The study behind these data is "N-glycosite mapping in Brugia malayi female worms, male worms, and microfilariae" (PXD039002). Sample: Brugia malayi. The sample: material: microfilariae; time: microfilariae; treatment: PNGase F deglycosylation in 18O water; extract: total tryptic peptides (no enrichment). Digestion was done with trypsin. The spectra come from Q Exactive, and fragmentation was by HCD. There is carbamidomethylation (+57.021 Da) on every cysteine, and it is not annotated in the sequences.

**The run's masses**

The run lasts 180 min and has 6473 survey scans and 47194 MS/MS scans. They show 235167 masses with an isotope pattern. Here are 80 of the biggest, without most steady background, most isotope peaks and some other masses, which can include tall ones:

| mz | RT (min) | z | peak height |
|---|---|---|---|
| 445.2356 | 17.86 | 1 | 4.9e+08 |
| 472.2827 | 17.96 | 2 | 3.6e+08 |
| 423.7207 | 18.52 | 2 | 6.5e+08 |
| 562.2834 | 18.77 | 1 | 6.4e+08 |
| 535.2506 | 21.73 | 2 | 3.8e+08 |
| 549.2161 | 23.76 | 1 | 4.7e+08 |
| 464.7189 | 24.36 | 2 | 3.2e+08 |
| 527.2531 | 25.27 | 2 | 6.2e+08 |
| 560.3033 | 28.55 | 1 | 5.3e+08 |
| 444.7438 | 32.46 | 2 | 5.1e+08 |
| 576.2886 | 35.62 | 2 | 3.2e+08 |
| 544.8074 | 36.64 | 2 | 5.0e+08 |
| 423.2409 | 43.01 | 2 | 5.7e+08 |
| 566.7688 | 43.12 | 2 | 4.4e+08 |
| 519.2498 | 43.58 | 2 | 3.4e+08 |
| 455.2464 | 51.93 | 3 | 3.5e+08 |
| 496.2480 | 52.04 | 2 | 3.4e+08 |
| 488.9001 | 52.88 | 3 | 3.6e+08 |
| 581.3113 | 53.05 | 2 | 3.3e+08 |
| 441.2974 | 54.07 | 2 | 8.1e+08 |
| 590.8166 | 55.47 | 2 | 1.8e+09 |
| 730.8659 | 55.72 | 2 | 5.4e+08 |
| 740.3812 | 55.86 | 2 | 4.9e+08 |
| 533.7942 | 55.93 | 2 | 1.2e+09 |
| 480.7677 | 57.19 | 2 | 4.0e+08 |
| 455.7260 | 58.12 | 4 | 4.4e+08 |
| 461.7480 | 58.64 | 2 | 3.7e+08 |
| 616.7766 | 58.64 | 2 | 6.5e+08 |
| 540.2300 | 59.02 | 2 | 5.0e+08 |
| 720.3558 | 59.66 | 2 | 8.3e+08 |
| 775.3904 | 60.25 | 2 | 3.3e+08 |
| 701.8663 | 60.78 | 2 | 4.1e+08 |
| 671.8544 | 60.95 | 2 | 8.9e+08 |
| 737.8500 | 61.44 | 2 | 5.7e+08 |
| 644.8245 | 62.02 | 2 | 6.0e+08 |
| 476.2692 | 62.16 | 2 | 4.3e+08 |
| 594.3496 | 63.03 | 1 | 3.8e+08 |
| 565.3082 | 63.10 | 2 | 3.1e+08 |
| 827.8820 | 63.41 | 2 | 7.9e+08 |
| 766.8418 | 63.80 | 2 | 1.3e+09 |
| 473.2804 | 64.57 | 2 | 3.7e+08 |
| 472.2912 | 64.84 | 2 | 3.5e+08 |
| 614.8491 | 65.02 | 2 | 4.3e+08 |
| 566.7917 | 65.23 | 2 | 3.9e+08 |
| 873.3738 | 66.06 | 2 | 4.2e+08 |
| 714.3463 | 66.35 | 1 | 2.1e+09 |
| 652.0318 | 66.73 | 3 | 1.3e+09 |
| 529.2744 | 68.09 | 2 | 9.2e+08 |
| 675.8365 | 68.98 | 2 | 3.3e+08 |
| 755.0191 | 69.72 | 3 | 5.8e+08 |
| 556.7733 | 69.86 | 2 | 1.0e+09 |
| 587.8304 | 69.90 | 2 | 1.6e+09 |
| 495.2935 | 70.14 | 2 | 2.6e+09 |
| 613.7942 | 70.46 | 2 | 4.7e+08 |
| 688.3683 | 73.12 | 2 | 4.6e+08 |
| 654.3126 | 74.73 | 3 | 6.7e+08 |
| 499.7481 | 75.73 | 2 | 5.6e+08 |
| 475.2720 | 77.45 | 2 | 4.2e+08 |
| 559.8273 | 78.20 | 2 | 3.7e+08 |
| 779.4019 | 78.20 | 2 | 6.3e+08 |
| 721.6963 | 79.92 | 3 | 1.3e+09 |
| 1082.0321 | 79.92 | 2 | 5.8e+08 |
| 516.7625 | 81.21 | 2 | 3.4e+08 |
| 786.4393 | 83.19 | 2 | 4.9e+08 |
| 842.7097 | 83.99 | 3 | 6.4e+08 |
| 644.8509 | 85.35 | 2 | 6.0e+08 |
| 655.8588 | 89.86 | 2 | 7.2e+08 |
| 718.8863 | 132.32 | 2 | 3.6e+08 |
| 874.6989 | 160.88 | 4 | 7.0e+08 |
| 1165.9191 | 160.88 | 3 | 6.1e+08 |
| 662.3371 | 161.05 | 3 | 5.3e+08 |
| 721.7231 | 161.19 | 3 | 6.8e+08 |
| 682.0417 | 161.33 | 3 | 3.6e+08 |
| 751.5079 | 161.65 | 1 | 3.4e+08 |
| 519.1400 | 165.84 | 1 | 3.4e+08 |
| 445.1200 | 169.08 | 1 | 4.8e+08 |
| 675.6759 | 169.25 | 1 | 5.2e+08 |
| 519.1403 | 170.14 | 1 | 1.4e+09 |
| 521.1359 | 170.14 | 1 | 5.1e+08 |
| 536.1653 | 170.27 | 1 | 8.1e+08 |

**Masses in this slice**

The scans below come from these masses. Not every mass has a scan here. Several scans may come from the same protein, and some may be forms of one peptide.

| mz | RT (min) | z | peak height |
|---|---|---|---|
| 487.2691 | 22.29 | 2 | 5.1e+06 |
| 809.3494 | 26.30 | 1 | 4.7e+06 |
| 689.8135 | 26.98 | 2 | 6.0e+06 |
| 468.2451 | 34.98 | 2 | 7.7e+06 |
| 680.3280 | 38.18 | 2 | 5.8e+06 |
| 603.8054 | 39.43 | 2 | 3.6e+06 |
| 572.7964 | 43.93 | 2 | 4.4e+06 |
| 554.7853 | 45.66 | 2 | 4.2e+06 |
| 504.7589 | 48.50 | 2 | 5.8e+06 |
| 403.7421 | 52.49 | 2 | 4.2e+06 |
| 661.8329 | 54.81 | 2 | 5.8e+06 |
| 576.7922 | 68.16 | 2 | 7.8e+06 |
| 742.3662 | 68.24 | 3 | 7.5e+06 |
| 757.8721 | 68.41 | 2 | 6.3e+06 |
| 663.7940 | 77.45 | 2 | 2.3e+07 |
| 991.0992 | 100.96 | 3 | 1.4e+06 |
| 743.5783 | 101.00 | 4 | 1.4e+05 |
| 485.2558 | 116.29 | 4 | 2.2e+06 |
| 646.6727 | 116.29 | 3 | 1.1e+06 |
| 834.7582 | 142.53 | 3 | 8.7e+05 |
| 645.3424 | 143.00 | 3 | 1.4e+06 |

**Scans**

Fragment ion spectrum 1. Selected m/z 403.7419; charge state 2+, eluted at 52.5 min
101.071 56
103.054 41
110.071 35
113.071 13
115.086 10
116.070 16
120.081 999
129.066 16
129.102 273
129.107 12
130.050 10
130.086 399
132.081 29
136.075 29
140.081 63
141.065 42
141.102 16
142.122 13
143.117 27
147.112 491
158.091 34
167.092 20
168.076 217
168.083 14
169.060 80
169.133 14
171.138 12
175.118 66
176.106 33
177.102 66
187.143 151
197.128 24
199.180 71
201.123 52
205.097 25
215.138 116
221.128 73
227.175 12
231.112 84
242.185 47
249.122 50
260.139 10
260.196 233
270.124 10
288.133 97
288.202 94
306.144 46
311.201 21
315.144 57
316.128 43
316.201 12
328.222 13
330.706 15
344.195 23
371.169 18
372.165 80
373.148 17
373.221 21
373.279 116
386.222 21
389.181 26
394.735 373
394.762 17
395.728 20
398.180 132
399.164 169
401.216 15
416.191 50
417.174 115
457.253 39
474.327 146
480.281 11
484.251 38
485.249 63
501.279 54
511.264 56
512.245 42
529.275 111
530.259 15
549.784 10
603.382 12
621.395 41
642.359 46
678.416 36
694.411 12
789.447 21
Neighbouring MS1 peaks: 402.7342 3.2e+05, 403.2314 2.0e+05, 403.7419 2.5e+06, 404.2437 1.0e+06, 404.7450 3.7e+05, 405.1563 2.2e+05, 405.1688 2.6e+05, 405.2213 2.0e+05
Explained peaks:
147.112	y1 +K
260.196	y2 +I
373.279	y3 +L
474.327	y4 +T
621.395	y5 +F
311.201	y5 2+
678.416	y6 +G
129.102	y1-H2O
130.086	y1-NH3
242.185	y2-H2O
603.382	y5-H2O
330.706	y6-H2O 2+
168.076	b2-H2O
169.060	b2-NH3
315.144	b3-H2O
316.128	b3-NH3
416.191	b4-H2O
417.174	b4-NH3
529.275	b5-H2O
530.259	b5-NH3
642.359	b6-H2O
101.071	a1
158.091	a2
394.735	prec-H2O 2+
177.102	int GF-CO
187.143	int TL-CO
197.128	int TL-H2O
199.180	int LI-CO
205.097	int GF
215.138	int TL
221.128	int FT-CO
227.175	int LI
231.112	int FT-H2O
249.122	int FT
288.133	int GFT-H2O
306.144	int GFT
328.222	int TLI
120.081	F immonium
Candidate: QGFTLIK
Confidence: 99%
From: Bm8718 (Bm8718, A0A0J9XMP1)

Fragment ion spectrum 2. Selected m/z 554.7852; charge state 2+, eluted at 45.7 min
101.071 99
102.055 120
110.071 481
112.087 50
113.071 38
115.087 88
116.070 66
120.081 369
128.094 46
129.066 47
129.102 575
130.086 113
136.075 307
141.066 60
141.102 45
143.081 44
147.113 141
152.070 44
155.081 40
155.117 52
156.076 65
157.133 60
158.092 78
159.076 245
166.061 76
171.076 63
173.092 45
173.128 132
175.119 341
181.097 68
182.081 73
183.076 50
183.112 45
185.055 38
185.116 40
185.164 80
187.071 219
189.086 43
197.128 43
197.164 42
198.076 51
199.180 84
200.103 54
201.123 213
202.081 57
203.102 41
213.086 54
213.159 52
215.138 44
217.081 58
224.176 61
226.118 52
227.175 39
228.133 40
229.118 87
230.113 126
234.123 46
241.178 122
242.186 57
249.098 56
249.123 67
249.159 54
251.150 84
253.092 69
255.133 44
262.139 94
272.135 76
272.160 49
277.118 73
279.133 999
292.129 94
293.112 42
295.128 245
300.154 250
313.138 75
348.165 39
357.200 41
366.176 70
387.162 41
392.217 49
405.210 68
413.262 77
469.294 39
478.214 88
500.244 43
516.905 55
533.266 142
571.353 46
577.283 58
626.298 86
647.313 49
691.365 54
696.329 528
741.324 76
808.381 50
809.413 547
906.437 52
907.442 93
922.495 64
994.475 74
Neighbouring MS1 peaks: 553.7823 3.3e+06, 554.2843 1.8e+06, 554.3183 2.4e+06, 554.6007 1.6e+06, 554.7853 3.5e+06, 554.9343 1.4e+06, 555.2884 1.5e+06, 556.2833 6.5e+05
Explained peaks:
175.119	y1 +R
405.210	y3 +TE
533.266	y4 +Q
696.329	y5 +Y
809.413	y6 +L
922.495	y7 +I
187.071	b2 +DA
300.154	b3 +I
158.092	y1-NH3
159.076	a2
272.160	a3
101.071	Q immonium
102.055	E immonium
112.087	R-NH3 immonium
136.075	Y immonium
Candidate: DAILYQTER
Confidence: 99%
From: Bm4089, isoform d (Bm4089, A0A4E9F495)
Likely co-fragmented peptide: IHDLEAELDGEQHR/3 at m/z 554.60, with b2 251.150, b3 366.176, y5 626.298, y6 741.324, b7 808.381

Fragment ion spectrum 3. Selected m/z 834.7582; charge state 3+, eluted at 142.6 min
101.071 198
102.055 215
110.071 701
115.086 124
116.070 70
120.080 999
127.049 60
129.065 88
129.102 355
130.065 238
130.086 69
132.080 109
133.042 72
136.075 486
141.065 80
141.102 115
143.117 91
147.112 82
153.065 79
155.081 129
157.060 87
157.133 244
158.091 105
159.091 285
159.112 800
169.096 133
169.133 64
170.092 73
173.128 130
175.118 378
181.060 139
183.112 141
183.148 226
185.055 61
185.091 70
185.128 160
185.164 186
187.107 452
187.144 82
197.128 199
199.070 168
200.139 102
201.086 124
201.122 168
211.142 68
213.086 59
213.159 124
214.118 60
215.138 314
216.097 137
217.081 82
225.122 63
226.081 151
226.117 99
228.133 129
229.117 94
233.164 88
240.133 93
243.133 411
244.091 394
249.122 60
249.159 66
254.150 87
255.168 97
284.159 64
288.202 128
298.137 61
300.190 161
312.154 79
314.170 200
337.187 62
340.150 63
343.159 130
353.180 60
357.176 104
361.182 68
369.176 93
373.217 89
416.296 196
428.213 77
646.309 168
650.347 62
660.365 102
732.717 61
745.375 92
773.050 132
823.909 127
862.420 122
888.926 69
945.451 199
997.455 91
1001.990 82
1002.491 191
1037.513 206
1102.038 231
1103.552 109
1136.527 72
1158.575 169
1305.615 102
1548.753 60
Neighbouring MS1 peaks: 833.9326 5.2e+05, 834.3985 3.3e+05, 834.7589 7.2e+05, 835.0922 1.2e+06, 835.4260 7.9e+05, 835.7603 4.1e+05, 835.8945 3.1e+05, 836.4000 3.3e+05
Explained peaks:
175.118	y1 +R
288.202	y2 +L
416.296	y3 +K
660.365	y5 +ED
862.420	y7 +SD
1103.552	y9 +QL
1305.615	y11 +SD
823.909	y14 2+ +VLE
945.451	y16 2+ +NE
1001.990	y17 2+ +L
1037.513	y18 2+ +A
1102.038	y19 2+ +E
1158.575	y20 2+ +I
187.107	b2 +SV
300.190	b3 +I
158.091	y1-NH3
200.139	y3-NH3 2+
169.096	b2-H2O
159.112	a2
314.170	int IEA
343.159	int NEV
357.176	int LNE
428.213	int EALN
101.071	Q immonium
102.055	E immonium
1002.491	y17 2+ iso1
Candidate: SVIEALNEVLESDQLSDEDKLR
Confidence: 99%
From: Bm3562 (bma-prp-39, A0A0H5SKL7)

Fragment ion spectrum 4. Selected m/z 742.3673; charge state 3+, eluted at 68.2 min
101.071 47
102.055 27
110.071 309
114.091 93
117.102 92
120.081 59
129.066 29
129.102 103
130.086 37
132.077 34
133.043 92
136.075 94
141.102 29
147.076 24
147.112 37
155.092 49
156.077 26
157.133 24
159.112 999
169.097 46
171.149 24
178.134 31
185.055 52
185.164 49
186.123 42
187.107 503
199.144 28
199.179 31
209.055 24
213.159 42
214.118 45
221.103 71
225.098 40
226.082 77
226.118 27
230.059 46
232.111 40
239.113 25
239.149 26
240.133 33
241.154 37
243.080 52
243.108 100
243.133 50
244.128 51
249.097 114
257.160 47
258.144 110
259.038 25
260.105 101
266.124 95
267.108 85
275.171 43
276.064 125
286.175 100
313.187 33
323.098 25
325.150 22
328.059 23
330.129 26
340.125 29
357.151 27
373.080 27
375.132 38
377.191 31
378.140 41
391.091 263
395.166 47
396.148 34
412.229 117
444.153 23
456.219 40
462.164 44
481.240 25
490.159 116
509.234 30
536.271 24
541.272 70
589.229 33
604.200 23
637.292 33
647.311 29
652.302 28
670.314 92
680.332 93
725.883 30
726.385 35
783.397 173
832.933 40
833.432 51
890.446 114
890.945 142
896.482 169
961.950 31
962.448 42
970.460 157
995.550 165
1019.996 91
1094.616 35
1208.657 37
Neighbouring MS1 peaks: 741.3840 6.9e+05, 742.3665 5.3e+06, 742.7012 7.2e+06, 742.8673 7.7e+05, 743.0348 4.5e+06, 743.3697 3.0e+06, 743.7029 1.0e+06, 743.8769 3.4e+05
Explained peaks:
147.112	y1 +K
275.171	y2 +Q
412.229	y3 +H
541.272	y4 +E
670.314	y5 +E
783.397	y6 +L
896.482	y7 +I
995.550	y8 +V
1094.616	y9 +V
1208.657	y10 +N
725.883	y12 2+ +NQ
832.933	y14 2+ +DV
890.446	y15 2+ +D
970.460	y16 2+ +C
647.311	y16 3+
1019.996	y17 2+ +V
680.332	y17 3+
187.107	b2 +SV
286.175	b3 +V
129.102	y1-H2O
130.086	y1-NH3
257.160	y2-H2O
258.144	y2-NH3
652.302	y5-H2O
961.950	y16-NH3 2+
169.097	b2-H2O
159.112	a2
171.149	int VV-CO
185.164	int VI-CO
186.123	int VN-CO
199.144	int VV
213.159	int VI
214.118	int VN
232.111	int VC-CO
239.113	int EH-CO
243.108	int NQ
243.133	int LE
249.097	int EH-H2O
260.105	int VC
266.124	int HQ
267.108	int EH
276.064	int CD
313.187	int NVV
330.129	int DDV
357.151	int NQN
375.132	int VCD
378.140	int EEH-H2O
391.091	int CDD
395.166	int EHQ
396.148	int EEH
456.219	int VNQN
490.159	int VCDD
509.234	int LEEH
101.071	Q immonium
102.055	E immonium
110.071	H immonium
133.043	C(cam) immonium
726.385	y12 2+ iso1
833.432	y14 2+ iso1
890.945	y15 2+ iso1
962.448	y16-NH3 2+ iso1
Candidate: SVVCDDVNQNVVILEEHQK
Confidence: 99%
From: Probable ATP-dependent RNA helicase DDX46 (Bm4324, A0A4E9ETA0)

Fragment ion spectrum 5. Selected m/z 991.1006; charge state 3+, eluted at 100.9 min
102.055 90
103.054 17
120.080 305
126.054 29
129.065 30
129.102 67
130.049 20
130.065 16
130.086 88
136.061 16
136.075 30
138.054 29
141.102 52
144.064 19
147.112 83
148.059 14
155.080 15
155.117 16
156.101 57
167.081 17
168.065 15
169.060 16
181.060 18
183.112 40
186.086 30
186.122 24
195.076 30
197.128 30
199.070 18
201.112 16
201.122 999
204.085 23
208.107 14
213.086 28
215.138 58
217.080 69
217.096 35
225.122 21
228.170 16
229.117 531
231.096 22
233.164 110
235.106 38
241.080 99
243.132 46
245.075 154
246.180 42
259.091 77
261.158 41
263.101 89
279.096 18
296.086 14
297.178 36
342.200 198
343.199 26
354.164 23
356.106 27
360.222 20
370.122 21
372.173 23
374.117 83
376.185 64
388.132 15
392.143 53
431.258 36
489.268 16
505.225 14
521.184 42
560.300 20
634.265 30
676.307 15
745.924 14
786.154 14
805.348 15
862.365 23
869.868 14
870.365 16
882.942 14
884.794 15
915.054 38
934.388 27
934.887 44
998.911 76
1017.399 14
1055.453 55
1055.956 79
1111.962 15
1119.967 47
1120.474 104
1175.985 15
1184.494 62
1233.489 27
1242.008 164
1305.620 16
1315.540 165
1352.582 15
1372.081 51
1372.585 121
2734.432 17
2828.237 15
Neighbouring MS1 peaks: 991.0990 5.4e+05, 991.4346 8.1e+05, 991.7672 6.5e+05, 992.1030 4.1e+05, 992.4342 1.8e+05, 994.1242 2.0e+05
Explained peaks:
147.112	y1 +K
246.180	y2 +V
360.222	y3 +N
431.258	y4 +A
560.300	y5 +E
676.307	y11 2+
805.348	y13 2+ +EE
869.868	y14 2+ +E
934.388	y15 2+ +E
998.911	y16 2+ +E
1055.453	y17 2+ +I
1119.967	y18 2+ +E
1184.494	y19 2+ +E
1242.008	y20 2+ +D
1315.540	y21 2+ +F
1372.081	y22 2+ +L
915.054	y22 3+
229.117	b2 +DI
342.200	b3 +L
489.268	b4 +F
129.102	y1-H2O
130.086	y1-NH3
228.170	y2-H2O
343.199	y3-NH3
1175.985	y19-NH3 2+
1233.489	y20-NH3 2+
201.122	a2
186.086	int AN
215.138	int EI-CO
217.080	int DE-CO
225.122	int EI-H2O
231.096	int EE-CO
233.164	int LF-CO
235.106	int FD-CO
241.080	int EE-H2O
243.132	int EI
245.075	int DE
259.091	int EE
261.158	int LF
263.101	int FD
354.164	int EEI-H2O
356.106	int DEE-H2O
370.122	int EEE-H2O
372.173	int EEI
374.117	int DEE
376.185	int LFD
388.132	int EEE
392.143	int FDE
505.225	int LFDE
521.184	int FDEE
102.055	E immonium
120.080	F immonium
870.365	y14 2+ iso1
934.887	y15 2+ iso1
1055.956	y17 2+ iso1
1120.474	y18 2+ iso1
1372.585	y22 2+ iso1
Candidate: DILFDEEIEEEEEEDRFDEEANVK
Confidence: 99%
From: Bm4089, isoform d (Bm4089, A0A4E9F495)

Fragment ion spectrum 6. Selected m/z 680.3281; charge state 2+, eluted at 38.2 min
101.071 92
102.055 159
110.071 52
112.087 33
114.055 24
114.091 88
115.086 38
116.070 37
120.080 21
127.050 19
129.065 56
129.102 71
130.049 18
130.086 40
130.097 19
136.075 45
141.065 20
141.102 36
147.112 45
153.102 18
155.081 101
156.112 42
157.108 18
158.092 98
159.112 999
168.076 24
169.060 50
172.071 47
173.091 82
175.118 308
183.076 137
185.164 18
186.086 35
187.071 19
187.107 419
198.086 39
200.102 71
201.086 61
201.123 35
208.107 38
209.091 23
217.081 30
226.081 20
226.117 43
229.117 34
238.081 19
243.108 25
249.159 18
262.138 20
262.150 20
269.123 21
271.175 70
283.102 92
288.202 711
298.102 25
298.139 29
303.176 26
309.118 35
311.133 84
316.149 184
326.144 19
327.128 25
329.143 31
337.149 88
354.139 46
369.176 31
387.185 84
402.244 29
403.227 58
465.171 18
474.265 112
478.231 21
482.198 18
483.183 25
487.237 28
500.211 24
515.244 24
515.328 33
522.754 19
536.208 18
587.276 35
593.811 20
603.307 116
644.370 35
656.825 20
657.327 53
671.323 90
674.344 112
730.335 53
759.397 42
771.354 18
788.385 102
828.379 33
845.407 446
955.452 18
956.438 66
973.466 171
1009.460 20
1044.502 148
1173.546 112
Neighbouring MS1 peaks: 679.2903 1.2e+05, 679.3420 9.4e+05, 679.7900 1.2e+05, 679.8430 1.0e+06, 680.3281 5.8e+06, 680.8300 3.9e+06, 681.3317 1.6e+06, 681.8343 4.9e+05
Explained peaks:
175.118	y1 +R
288.202	y2 +L
403.227	y3 +D
474.265	y4 +A
603.307	y5 +E
674.344	y6 +A
788.385	y7 +N
845.407	y8 +G
973.466	y9 +Q
487.237	y9 2+
1044.502	y10 +A
522.754	y10 2+
1173.546	y11 +E
587.276	y11 2+
187.107	b2 +SV
316.149	b3 +E
387.185	b4 +A
515.244	b5 +Q
157.108	y1-H2O
158.092	y1-NH3
271.175	y2-NH3
771.354	y7-NH3
828.379	y8-NH3
955.452	y9-H2O
956.438	y9-NH3
478.231	y9-H2O 2+
298.139	b3-H2O
369.176	b4-H2O
159.112	a2
671.323	prec-H2O 2+
172.071	int GN
173.091	int EA-CO
183.076	int EA-H2O
186.086	int QG
187.071	int AD
200.102	int AQ
201.086	int EA
201.123	int VE-CO
229.117	int VE
243.108	int GNA
311.133	int EAQ-H2O
329.143	int EAQ
101.071	Q immonium
102.055	E immonium
112.087	R-NH3 immonium
Candidate: SVEAQGNAEADLR
Confidence: 99%
From: BMA-ERP-1, isoform f (Bma-erp-1, A0A0J9XVG2)

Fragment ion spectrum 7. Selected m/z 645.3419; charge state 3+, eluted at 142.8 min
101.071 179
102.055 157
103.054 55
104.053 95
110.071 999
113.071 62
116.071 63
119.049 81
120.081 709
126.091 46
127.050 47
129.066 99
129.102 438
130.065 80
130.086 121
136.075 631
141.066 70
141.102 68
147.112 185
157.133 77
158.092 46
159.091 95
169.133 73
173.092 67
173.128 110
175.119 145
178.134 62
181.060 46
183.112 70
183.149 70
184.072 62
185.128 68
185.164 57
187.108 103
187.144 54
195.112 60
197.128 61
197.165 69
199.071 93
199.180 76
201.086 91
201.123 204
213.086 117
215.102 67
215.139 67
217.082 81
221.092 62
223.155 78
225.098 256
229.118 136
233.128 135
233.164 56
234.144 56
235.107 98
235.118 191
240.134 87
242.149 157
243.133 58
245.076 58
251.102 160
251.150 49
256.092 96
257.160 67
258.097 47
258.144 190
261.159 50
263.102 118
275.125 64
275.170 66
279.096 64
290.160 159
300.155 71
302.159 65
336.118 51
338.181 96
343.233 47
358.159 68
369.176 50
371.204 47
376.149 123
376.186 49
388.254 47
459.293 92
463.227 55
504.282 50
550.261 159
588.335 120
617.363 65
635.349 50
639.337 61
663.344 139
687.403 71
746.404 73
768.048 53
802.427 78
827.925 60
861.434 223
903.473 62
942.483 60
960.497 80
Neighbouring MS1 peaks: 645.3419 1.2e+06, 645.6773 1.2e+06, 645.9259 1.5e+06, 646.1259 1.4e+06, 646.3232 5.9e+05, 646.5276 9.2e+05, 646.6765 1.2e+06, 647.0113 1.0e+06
Explained peaks:
147.112	y1 +K
275.170	y2 +Q
388.254	y3 +L
459.293	y4 +A
588.335	y5 +E
687.403	y6 +V
802.427	y7 +D
903.473	y8 +T
960.497	y9 +G
504.282	b4
617.363	b5 +L
746.404	b6 +E
861.434	b7 +D
129.102	y1-H2O
130.086	y1-NH3
257.160	y2-H2O
258.144	y2-NH3
942.483	y9-H2O
639.337	prec-H2O 3+
300.155	int VEA
358.159	int LED
376.186	int LDF
101.071	Q immonium
102.055	E immonium
120.081	F immonium
Candidate: KLDFLEDLGTDVEALQK
Confidence: 99%
From: Bm3562 (bma-prp-39, A0A0H5SKL7)

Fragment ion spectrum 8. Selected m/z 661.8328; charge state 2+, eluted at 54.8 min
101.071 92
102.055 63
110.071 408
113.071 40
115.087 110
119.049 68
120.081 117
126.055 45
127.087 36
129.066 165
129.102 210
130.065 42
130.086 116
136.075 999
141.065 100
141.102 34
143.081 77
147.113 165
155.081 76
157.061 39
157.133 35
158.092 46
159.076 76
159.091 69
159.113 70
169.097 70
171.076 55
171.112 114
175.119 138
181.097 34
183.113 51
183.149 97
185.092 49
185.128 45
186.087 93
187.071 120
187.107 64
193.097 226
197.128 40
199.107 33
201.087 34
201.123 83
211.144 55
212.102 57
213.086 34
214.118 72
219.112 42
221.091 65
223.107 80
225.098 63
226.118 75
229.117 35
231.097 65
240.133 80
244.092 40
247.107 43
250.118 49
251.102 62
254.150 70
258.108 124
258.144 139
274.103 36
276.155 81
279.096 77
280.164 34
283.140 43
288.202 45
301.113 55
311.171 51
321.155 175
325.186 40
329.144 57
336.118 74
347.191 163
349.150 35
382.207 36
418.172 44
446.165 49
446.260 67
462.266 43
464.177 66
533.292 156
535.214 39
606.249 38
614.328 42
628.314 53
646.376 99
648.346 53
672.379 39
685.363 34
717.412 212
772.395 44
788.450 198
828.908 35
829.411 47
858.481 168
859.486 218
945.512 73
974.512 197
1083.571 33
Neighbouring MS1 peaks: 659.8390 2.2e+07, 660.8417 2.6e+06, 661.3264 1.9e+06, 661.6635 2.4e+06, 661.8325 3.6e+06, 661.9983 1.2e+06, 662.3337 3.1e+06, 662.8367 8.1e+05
Explained peaks:
147.113	y1 +K
276.155	y2 +E
347.191	y3 +A
446.260	y4 +V
533.292	y5 +S
646.376	y6 +L
717.412	y7 +A
788.450	y8 +A
859.486	y9 +A
974.512	y10 +D
129.066	b2 +AG
186.087	b3 +G
349.150	b4 +Y
464.177	b5 +D
535.214	b6 +A
606.249	b7 +A
129.102	y1-H2O
130.086	y1-NH3
258.144	y2-H2O
446.165	b5-H2O
101.071	a2
158.092	a3
321.155	a4
214.118	int AAA
258.108	int DAA
329.144	int DAAA
336.118	int GYD
102.055	E immonium
136.075	Y immonium
Candidate: AGGYDAAALSVAEK
Confidence: 99%
From: BMA-STL-1 (bma-stl-1, A0A0J9Y712)

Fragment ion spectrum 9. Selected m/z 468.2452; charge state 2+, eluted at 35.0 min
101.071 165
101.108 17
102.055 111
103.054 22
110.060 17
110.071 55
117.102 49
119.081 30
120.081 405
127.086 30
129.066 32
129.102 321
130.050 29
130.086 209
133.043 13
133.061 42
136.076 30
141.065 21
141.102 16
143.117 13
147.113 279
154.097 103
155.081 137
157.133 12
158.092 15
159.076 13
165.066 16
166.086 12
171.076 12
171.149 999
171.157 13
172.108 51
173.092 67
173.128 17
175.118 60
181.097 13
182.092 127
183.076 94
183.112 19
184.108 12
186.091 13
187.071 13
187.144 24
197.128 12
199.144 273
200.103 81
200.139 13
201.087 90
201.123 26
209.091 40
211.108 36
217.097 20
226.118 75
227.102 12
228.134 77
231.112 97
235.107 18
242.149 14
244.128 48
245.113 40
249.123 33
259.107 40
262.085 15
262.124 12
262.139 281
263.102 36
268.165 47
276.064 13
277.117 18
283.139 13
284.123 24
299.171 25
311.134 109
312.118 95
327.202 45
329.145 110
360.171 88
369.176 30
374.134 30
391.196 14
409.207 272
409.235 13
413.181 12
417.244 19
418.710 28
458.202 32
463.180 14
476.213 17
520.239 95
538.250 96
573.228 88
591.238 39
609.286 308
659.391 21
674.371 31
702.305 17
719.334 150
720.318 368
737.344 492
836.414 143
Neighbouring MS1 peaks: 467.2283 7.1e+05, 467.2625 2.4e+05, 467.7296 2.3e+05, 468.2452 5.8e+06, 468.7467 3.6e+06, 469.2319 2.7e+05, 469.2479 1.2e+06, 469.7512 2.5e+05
Explained peaks:
147.113	y1 +K
262.139	y2 +D
409.207	y3 +F
538.250	y4 +E
609.286	y5 +A
737.344	y6 +Q
369.176	y6 2+
836.414	y7 +V
418.710	y7 2+
199.144	b2 +VV
327.202	b3 +Q
129.102	y1-H2O
130.086	y1-NH3
244.128	y2-H2O
245.113	y2-NH3
391.196	y3-H2O
520.239	y4-H2O
719.334	y6-H2O
720.318	y6-NH3
360.171	y6-H2O 2+
171.149	a2
172.108	int QA-CO
173.092	int AE-CO
183.076	int AE-H2O
200.103	int QA
200.139	int VQ-CO
201.087	int AE
228.134	int VQ
235.107	int FD-CO
249.123	int EF-CO
259.107	int EF-H2O
263.102	int FD
277.117	int EF
299.171	int VQA
311.134	int QAE-H2O
329.145	int QAE
463.180	int AEFD
476.213	int QAEF
101.071	Q immonium
101.108	K immonium
102.055	E immonium
120.081	F immonium
Candidate: VVQAEFDK
Confidence: 99%
From: BMA-ERP-1, isoform f (Bma-erp-1, A0A0J9XVG2)

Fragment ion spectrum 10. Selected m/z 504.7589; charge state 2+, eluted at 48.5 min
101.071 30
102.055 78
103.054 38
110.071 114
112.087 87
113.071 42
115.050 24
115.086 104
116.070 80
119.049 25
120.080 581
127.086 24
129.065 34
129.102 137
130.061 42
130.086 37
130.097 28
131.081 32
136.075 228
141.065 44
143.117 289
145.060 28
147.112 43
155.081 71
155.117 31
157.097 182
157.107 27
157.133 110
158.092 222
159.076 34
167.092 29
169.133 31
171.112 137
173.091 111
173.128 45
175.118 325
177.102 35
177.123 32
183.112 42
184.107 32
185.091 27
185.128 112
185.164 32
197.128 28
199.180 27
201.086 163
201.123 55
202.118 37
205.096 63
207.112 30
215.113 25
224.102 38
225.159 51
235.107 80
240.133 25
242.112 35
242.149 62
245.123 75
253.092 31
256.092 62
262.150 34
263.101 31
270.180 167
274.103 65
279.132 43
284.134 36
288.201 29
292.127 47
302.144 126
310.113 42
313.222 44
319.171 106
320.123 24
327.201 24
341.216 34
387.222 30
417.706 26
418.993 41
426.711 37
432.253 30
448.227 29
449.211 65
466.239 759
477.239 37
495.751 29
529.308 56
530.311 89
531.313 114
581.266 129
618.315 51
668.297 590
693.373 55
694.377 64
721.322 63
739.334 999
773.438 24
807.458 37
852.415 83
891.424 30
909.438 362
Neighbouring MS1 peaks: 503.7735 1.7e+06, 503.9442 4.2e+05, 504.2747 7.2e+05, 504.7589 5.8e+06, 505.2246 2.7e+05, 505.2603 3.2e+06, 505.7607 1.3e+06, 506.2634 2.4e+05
Explained peaks:
175.118	y1 +R
262.150	y2 +S
319.171	y3 +G
466.239	y4 +F
581.266	y5 +D
668.297	y6 +S
739.334	y7 +A
852.415	y8 +I
426.711	y8 2+
909.438	y9 +G
157.097	b2 +VG
270.180	b3 +I
341.216	b4 +A
157.107	y1-H2O
158.092	y1-NH3
245.123	y2-NH3
302.144	y3-NH3
448.227	y4-H2O
449.211	y4-NH3
721.322	y7-H2O
417.706	y8-H2O 2+
891.424	y9-H2O
129.102	a2
313.222	a4
495.751	prec-H2O 2+
131.081	int AS-CO
141.065	int AS-H2O
143.117	int GI-CO
145.060	int GS
157.133	int IA-CO
159.076	int AS
171.112	int GI
177.102	int FG-CO
185.128	int IA
205.096	int FG
235.107	int DF-CO
242.149	int GIA
256.092	int ASD-H2O
263.101	int DF
274.103	int ASD
292.127	int FGS
320.123	int DFG
112.087	R-NH3 immonium
120.080	F immonium
Candidate: VGIASDFGSR
Confidence: 99%
From: Bm4089, isoform d (Bm4089, A0A4E9F495)

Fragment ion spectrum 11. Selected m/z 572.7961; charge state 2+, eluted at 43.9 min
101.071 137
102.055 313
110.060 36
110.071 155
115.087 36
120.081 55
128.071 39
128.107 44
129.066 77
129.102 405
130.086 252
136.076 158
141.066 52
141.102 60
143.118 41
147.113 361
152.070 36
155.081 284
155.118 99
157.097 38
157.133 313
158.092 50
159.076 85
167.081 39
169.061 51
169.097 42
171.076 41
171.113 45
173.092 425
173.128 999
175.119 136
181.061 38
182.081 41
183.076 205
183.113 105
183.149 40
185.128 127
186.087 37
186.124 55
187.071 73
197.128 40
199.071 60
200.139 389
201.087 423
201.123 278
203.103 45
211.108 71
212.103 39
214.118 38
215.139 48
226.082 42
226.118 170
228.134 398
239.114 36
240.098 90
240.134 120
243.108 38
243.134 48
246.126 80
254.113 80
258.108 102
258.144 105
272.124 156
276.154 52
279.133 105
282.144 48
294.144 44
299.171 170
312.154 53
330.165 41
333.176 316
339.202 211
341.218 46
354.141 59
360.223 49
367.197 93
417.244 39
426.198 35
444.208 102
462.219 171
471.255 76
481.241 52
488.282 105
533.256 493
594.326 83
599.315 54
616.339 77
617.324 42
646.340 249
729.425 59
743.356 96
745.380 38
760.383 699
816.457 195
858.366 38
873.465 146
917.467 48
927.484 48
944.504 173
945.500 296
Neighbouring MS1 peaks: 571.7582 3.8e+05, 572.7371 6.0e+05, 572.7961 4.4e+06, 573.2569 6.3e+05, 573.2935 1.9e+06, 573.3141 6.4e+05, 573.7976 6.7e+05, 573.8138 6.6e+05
Explained peaks:
147.113	y1 +K
276.154	y2 +E
333.176	y3 +G
462.219	y4 +E
533.256	y5 +A
646.340	y6 +I
760.383	y7 +N
873.465	y8 +I
944.504	y9 +A
201.087	b2 +EA
272.124	b3 +A
129.102	y1-H2O
130.086	y1-NH3
258.144	y2-H2O
444.208	y4-H2O
743.356	y7-NH3
927.484	y9-NH3
183.076	b2-H2O
254.113	b3-H2O
367.197	b4-H2O
481.241	b5-H2O
594.326	b6-H2O
102.055	a1
173.092	a2
240.098	int AEG-H2O
258.108	int AEG
299.171	int AIN
341.218	int INI
Candidate: EAAINIAEGEK
Confidence: 99%
From: BMA-STL-1 (bma-stl-1, A0A0J9Y712)
Likely co-fragmented peptide: SLESLQQNVK/2 at m/z 573.31, with b2 201.123, b3 330.165, y3 360.223, y4 488.282, y5 616.339, y6 729.425, y7 816.457, y8 945.500

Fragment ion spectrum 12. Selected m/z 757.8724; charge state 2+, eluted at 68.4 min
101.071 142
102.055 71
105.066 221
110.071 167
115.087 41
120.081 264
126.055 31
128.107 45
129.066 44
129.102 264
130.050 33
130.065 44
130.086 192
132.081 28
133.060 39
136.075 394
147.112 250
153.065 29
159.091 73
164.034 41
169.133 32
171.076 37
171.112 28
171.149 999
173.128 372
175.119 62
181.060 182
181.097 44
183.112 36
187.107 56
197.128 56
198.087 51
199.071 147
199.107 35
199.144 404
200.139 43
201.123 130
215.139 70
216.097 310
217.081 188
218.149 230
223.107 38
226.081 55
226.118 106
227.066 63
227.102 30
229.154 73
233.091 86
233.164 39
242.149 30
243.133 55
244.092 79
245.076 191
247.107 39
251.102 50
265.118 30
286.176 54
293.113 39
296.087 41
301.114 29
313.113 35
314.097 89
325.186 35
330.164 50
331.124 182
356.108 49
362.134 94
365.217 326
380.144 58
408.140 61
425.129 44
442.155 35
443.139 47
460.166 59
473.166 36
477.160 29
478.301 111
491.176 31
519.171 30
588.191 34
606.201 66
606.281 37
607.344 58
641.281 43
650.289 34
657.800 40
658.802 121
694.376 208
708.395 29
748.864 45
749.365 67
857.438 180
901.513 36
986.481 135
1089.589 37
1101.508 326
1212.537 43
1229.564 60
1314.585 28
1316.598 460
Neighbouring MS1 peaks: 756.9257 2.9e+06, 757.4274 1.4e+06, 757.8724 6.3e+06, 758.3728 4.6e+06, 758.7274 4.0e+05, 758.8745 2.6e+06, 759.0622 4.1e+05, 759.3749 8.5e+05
Explained peaks:
147.112	y1 +K
218.149	y2 +A
365.217	y3 +F
478.301	y4 +I
607.344	y5 +E
694.376	y6 +S
857.438	y7 +Y
986.481	y8 +E
1101.508	y9 +D
1229.564	y10 +Q
1316.598	y11 +S
658.802	y11 2+
199.144	b2 +VV
286.176	b3 +S
129.102	y1-H2O
130.086	y1-NH3
200.139	y2-H2O
201.123	y2-NH3
1212.537	y10-NH3
606.281	y10-H2O 2+
650.289	y11-NH3 2+
641.281	b6-NH3
171.149	a2
748.864	prec-H2O 2+
187.107	int VS
198.087	int SQ-H2O
199.071	int SE-H2O
215.139	int EI-CO
216.097	int SQ
217.081	int SE
223.107	int YS-CO
227.066	int DE-H2O
233.091	int YS-H2O
243.133	int EI
244.092	int QD
245.076	int DE
251.102	int YS
265.118	int EY-CO
293.113	int EY
313.113	int SQD-H2O
330.164	int SEI
331.124	int SQD
362.134	int EYS-H2O
380.144	int EYS
408.140	int DEY
460.166	int SQDE
101.071	Q immonium
102.055	E immonium
120.081	F immonium
136.075	Y immonium
749.365	prec-H2O 2+ iso1
Candidate: VVSQDEYSEIFAK
Confidence: 99%
From: Bm3562 (bma-prp-39, A0A0H5SKL7)

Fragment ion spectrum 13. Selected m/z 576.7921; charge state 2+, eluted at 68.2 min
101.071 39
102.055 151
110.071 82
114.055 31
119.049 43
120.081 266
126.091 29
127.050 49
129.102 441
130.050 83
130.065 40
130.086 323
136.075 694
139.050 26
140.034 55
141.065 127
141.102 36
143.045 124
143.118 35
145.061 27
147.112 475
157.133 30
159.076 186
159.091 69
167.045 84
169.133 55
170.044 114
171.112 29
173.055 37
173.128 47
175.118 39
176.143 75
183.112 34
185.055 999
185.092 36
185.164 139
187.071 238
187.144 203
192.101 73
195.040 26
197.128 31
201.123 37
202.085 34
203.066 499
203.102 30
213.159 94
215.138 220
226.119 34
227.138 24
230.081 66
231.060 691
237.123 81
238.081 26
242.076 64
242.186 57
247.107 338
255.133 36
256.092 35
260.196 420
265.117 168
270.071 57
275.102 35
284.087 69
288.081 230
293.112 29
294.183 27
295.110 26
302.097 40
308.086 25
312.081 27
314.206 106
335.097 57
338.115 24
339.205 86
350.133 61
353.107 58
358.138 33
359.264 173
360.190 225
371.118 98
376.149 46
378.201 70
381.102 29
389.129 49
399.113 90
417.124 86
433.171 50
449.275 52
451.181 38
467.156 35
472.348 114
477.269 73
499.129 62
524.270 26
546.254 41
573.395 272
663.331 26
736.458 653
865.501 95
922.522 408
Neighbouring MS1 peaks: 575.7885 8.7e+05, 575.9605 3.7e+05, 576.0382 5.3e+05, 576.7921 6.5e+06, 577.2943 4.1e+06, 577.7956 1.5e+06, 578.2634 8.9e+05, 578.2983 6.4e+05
Explained peaks:
147.112	y1 +K
260.196	y2 +L
359.264	y3 +V
472.348	y4 +L
573.395	y5 +T
736.458	y6 +Y
865.501	y7 +E
922.522	y8 +G
231.060	b2 +DD
288.081	b3 +G
417.124	b4 +E
129.102	y1-H2O
130.086	y1-NH3
242.186	y2-H2O
270.071	b3-H2O
399.113	b4-H2O
203.066	a2
389.129	a4
145.061	int DG-CO
159.076	int GE-CO
173.055	int DG
185.164	int LV-CO
187.071	int GE
187.144	int TL-CO
197.128	int TL-H2O
213.159	int LV
215.138	int TL
237.123	int YT-CO
247.107	int YT-H2O
265.117	int YT
275.102	int EY-H2O
284.087	int DGE-H2O
293.112	int EY
302.097	int DGE
314.206	int TLV
350.133	int GEY
360.190	int YTL-H2O
378.201	int YTL
451.181	int GEYT
477.269	int YTLV
102.055	E immonium
136.075	Y immonium
Candidate: DDGEYTLVLK
Confidence: 99%
From: Bm4089, isoform d (Bm4089, A0A4E9F495)

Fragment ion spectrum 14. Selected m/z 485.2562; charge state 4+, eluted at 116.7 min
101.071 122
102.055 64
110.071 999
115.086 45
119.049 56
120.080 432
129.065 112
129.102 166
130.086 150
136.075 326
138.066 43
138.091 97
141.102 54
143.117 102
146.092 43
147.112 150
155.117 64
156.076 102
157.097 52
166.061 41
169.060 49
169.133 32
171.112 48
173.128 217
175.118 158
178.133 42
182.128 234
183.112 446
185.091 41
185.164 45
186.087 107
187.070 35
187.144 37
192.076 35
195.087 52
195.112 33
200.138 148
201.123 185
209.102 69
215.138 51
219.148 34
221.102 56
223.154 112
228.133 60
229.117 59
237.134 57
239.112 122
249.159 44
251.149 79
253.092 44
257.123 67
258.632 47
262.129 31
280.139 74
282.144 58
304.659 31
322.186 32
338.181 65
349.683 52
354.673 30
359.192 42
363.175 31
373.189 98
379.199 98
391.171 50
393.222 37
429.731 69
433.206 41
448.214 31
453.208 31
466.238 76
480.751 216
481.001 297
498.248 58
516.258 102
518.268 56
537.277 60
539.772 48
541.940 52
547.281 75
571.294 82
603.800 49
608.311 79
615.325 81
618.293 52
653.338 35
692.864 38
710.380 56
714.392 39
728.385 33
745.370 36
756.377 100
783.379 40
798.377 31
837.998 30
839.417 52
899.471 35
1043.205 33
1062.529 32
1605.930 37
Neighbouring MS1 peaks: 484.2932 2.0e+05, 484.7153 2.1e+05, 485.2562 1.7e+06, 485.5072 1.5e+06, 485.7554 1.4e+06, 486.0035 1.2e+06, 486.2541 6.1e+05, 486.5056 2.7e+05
Explained peaks:
147.112	y1 +K
379.199	y3 +TM
516.258	y4 +H
258.632	y4 2+
615.325	y5 +V
714.392	y6 +V
899.471	y8 +GQ
1062.529	y9 +Y
547.281	y15 3+
228.133	b2 +QV
129.102	y1-H2O
130.086	y1-NH3
498.248	y4-H2O
282.144	b3-NH3
338.181	b4-H2O
466.238	b5-H2O
537.277	b6-H2O
608.311	b7-H2O
745.370	b8-H2O
373.189	b8-H2O 2+
429.731	b9-H2O 2+
539.772	b11-H2O 2+
603.800	b12-H2O 2+
653.338	b13-H2O 2+
101.071	a1
200.138	a2
480.751	prec-H2O 4+
481.001	prec-NH3 4+
129.065	int AG
143.117	int VA-CO
171.112	int VA
186.087	int GQ
209.102	int AH
221.102	int HT-H2O
223.154	int HL-CO
237.134	int VH
239.112	int HT
251.149	int HL
257.123	int AGQ
280.139	int AAH
322.186	int AHL
393.222	int AAHL
448.214	int YGQV
110.071	H immonium
136.075	Y immonium
Candidate: QVAGQAAHLYGQVVHTMK
Confidence: 99%
From: Bm8718 (Bm8718, A0A0J9XMP1)

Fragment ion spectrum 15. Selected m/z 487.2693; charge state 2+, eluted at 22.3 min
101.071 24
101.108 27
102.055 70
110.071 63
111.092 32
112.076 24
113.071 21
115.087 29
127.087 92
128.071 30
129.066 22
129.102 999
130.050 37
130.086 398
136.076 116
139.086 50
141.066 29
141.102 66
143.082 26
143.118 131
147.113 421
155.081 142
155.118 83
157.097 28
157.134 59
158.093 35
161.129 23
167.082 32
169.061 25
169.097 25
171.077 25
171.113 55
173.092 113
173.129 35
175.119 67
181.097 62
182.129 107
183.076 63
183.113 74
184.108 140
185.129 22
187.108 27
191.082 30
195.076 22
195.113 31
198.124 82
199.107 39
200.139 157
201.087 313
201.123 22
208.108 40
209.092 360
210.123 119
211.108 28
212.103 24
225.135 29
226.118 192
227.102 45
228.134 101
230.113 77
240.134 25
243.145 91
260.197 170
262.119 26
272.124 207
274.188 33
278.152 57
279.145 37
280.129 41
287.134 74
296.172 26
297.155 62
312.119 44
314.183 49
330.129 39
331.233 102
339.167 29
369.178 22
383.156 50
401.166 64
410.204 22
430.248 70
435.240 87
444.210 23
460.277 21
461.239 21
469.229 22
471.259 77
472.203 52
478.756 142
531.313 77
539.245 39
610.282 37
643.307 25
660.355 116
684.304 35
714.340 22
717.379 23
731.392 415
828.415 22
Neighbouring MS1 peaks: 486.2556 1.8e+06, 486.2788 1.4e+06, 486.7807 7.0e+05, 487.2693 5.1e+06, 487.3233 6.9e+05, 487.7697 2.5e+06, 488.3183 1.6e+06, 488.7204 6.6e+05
Explained peaks:
147.113	y1 +K
260.197	y2 +L
331.233	y3 +A
460.277	y4 +E
531.313	y5 +A
660.355	y6 +E
731.392	y7 +A
430.248	y8 2+ +K
243.145	b2 +NK
314.183	b3 +A
643.307	b6 +EAE
714.340	b7 +A
129.102	y1-H2O
130.086	y1-NH3
225.135	b2-H2O
226.118	b2-NH3
296.172	b3-H2O
297.155	b3-NH3
478.756	prec-NH3 2+
272.124	int AEA
312.119	int EAE-H2O
330.129	int EAE
401.166	int AEAE
101.108	K immonium
102.055	E immonium
Candidate: NKAEAEALK
Confidence: 99%
From: Bm8718 (Bm8718, A0A0J9XMP1)

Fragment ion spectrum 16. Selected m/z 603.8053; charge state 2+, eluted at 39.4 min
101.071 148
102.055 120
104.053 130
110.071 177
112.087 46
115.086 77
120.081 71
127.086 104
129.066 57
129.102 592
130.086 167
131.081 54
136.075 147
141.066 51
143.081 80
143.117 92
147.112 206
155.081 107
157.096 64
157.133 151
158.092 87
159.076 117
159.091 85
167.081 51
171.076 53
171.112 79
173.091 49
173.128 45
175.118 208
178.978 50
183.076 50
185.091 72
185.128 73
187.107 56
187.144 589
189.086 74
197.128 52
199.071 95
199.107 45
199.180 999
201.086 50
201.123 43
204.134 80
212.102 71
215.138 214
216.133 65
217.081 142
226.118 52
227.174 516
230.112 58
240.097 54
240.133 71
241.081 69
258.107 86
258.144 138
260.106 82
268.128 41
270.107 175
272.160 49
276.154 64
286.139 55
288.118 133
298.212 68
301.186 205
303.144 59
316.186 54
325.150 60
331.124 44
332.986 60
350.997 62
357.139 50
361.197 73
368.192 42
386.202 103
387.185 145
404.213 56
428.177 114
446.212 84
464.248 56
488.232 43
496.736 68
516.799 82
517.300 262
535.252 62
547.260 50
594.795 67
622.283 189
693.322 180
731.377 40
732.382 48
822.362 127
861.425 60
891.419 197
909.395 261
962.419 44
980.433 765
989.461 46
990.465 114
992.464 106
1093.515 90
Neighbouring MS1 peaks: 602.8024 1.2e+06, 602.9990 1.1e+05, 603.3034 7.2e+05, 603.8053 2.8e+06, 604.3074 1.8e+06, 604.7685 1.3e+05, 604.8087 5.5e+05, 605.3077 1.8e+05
Explained peaks:
147.112	y1 +K
276.154	y2 +E
404.213	y3 +Q
535.252	y4 +M
622.283	y5 +S
693.322	y6 +A
822.362	y7 +E
909.395	y8 +S
980.433	y9 +A
1093.515	y10 +L
547.260	y10 2+
227.174	b2 +IL
298.212	b3 +A
129.102	y1-H2O
130.086	y1-NH3
258.144	y2-H2O
386.202	y3-H2O
387.185	y3-NH3
962.419	y9-H2O
199.180	a2
594.795	prec-H2O 2+
270.107	int ASE-H2O
272.160	int LAS
288.118	int ASE
101.071	Q immonium
102.055	E immonium
104.053	M immonium
Candidate: ILASEASMQEK
Confidence: 99%
From: BMA-STL-1 (bma-stl-1, A0A0J9Y712)

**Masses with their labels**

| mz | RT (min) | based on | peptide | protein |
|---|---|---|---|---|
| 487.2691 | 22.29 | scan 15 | NKAEAEALK | Bm8718 (A0A0J9XMP1) |
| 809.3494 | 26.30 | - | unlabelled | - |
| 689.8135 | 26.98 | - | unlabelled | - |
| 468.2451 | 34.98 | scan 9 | VVQAEFDK | Bma-erp-1 |
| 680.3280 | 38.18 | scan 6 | SVEAQGNAEADLR | Bma-erp-1 |
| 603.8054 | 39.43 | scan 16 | ILASEASMQEK | bma-stl-1 |
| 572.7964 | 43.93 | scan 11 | EAAINIAEGEK | bma-stl-1 |
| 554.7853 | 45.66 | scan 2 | DAILYQTER | Bm4089, isoform d (A0A4E9F495) |
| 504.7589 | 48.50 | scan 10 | VGIASDFGSR | Bm4089, isoform d (A0A4E9F495) |
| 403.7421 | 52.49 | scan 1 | QGFTLIK | Bm8718 (A0A0J9XMP1) |
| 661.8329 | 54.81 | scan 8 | AGGYDAAALSVAEK | bma-stl-1 |
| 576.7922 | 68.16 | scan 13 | DDGEYTLVLK | Bm4089, isoform d (A0A4E9F495) |
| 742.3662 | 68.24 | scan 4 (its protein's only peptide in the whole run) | SVVCDDVNQNVVILEEHQK | Probable ATP-dependent RNA helicase DDX46 (A0A4E9ETA0) (rests on one peptide) |
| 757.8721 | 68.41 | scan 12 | VVSQDEYSEIFAK | bma-prp-39 |
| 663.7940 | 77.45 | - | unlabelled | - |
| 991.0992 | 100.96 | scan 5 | DILFDEEIEEEEEEDRFDEEANVK | Bm4089, isoform d (A0A4E9F495) |
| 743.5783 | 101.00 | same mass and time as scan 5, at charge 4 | DILFDEEIEEEEEEDRFDEEANVK | Bm4089, isoform d (A0A4E9F495) |
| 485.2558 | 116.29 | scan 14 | QVAGQAAHLYGQVVHTMK | Bm8718 (A0A0J9XMP1) |
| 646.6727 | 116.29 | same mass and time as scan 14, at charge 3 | QVAGQAAHLYGQVVHTMK | Bm8718 (A0A0J9XMP1) |
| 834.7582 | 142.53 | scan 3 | SVIEALNEVLESDQLSDEDKLR | bma-prp-39 |
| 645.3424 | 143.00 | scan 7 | KLDFLEDLGTDVEALQK | bma-prp-39 |

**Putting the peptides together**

- Scans 1, 14 and 15: 3 peptides of Bm8718 (Bm8718, A0A0J9XMP1). These scans cover residues 31-55 and 104-112 of its 130 residues.
- Scans 2, 5, 10 and 13: 4 peptides of Bm4089, isoform d (Bm4089, A0A4E9F495). These scans cover residues 56-65, 75-83, 98-107 and 225-248 of its 295 residues.
- Scans 3, 7 and 12: 3 peptides of Bm3562 (bma-prp-39, A0A0H5SKL7). These scans cover residues 240-252, 555-576 and 581-597 of its 731 residues.
- Scans 6 and 9: 2 peptides of BMA-ERP-1, isoform f (Bma-erp-1, A0A0J9XVG2). These scans cover residues 267-287 of its 338 residues.
- Scans 8, 11 and 16: 3 peptides of BMA-STL-1 (bma-stl-1, A0A0J9Y712). These scans cover residues 225-235, 239-249 and 281-294 of its 358 residues.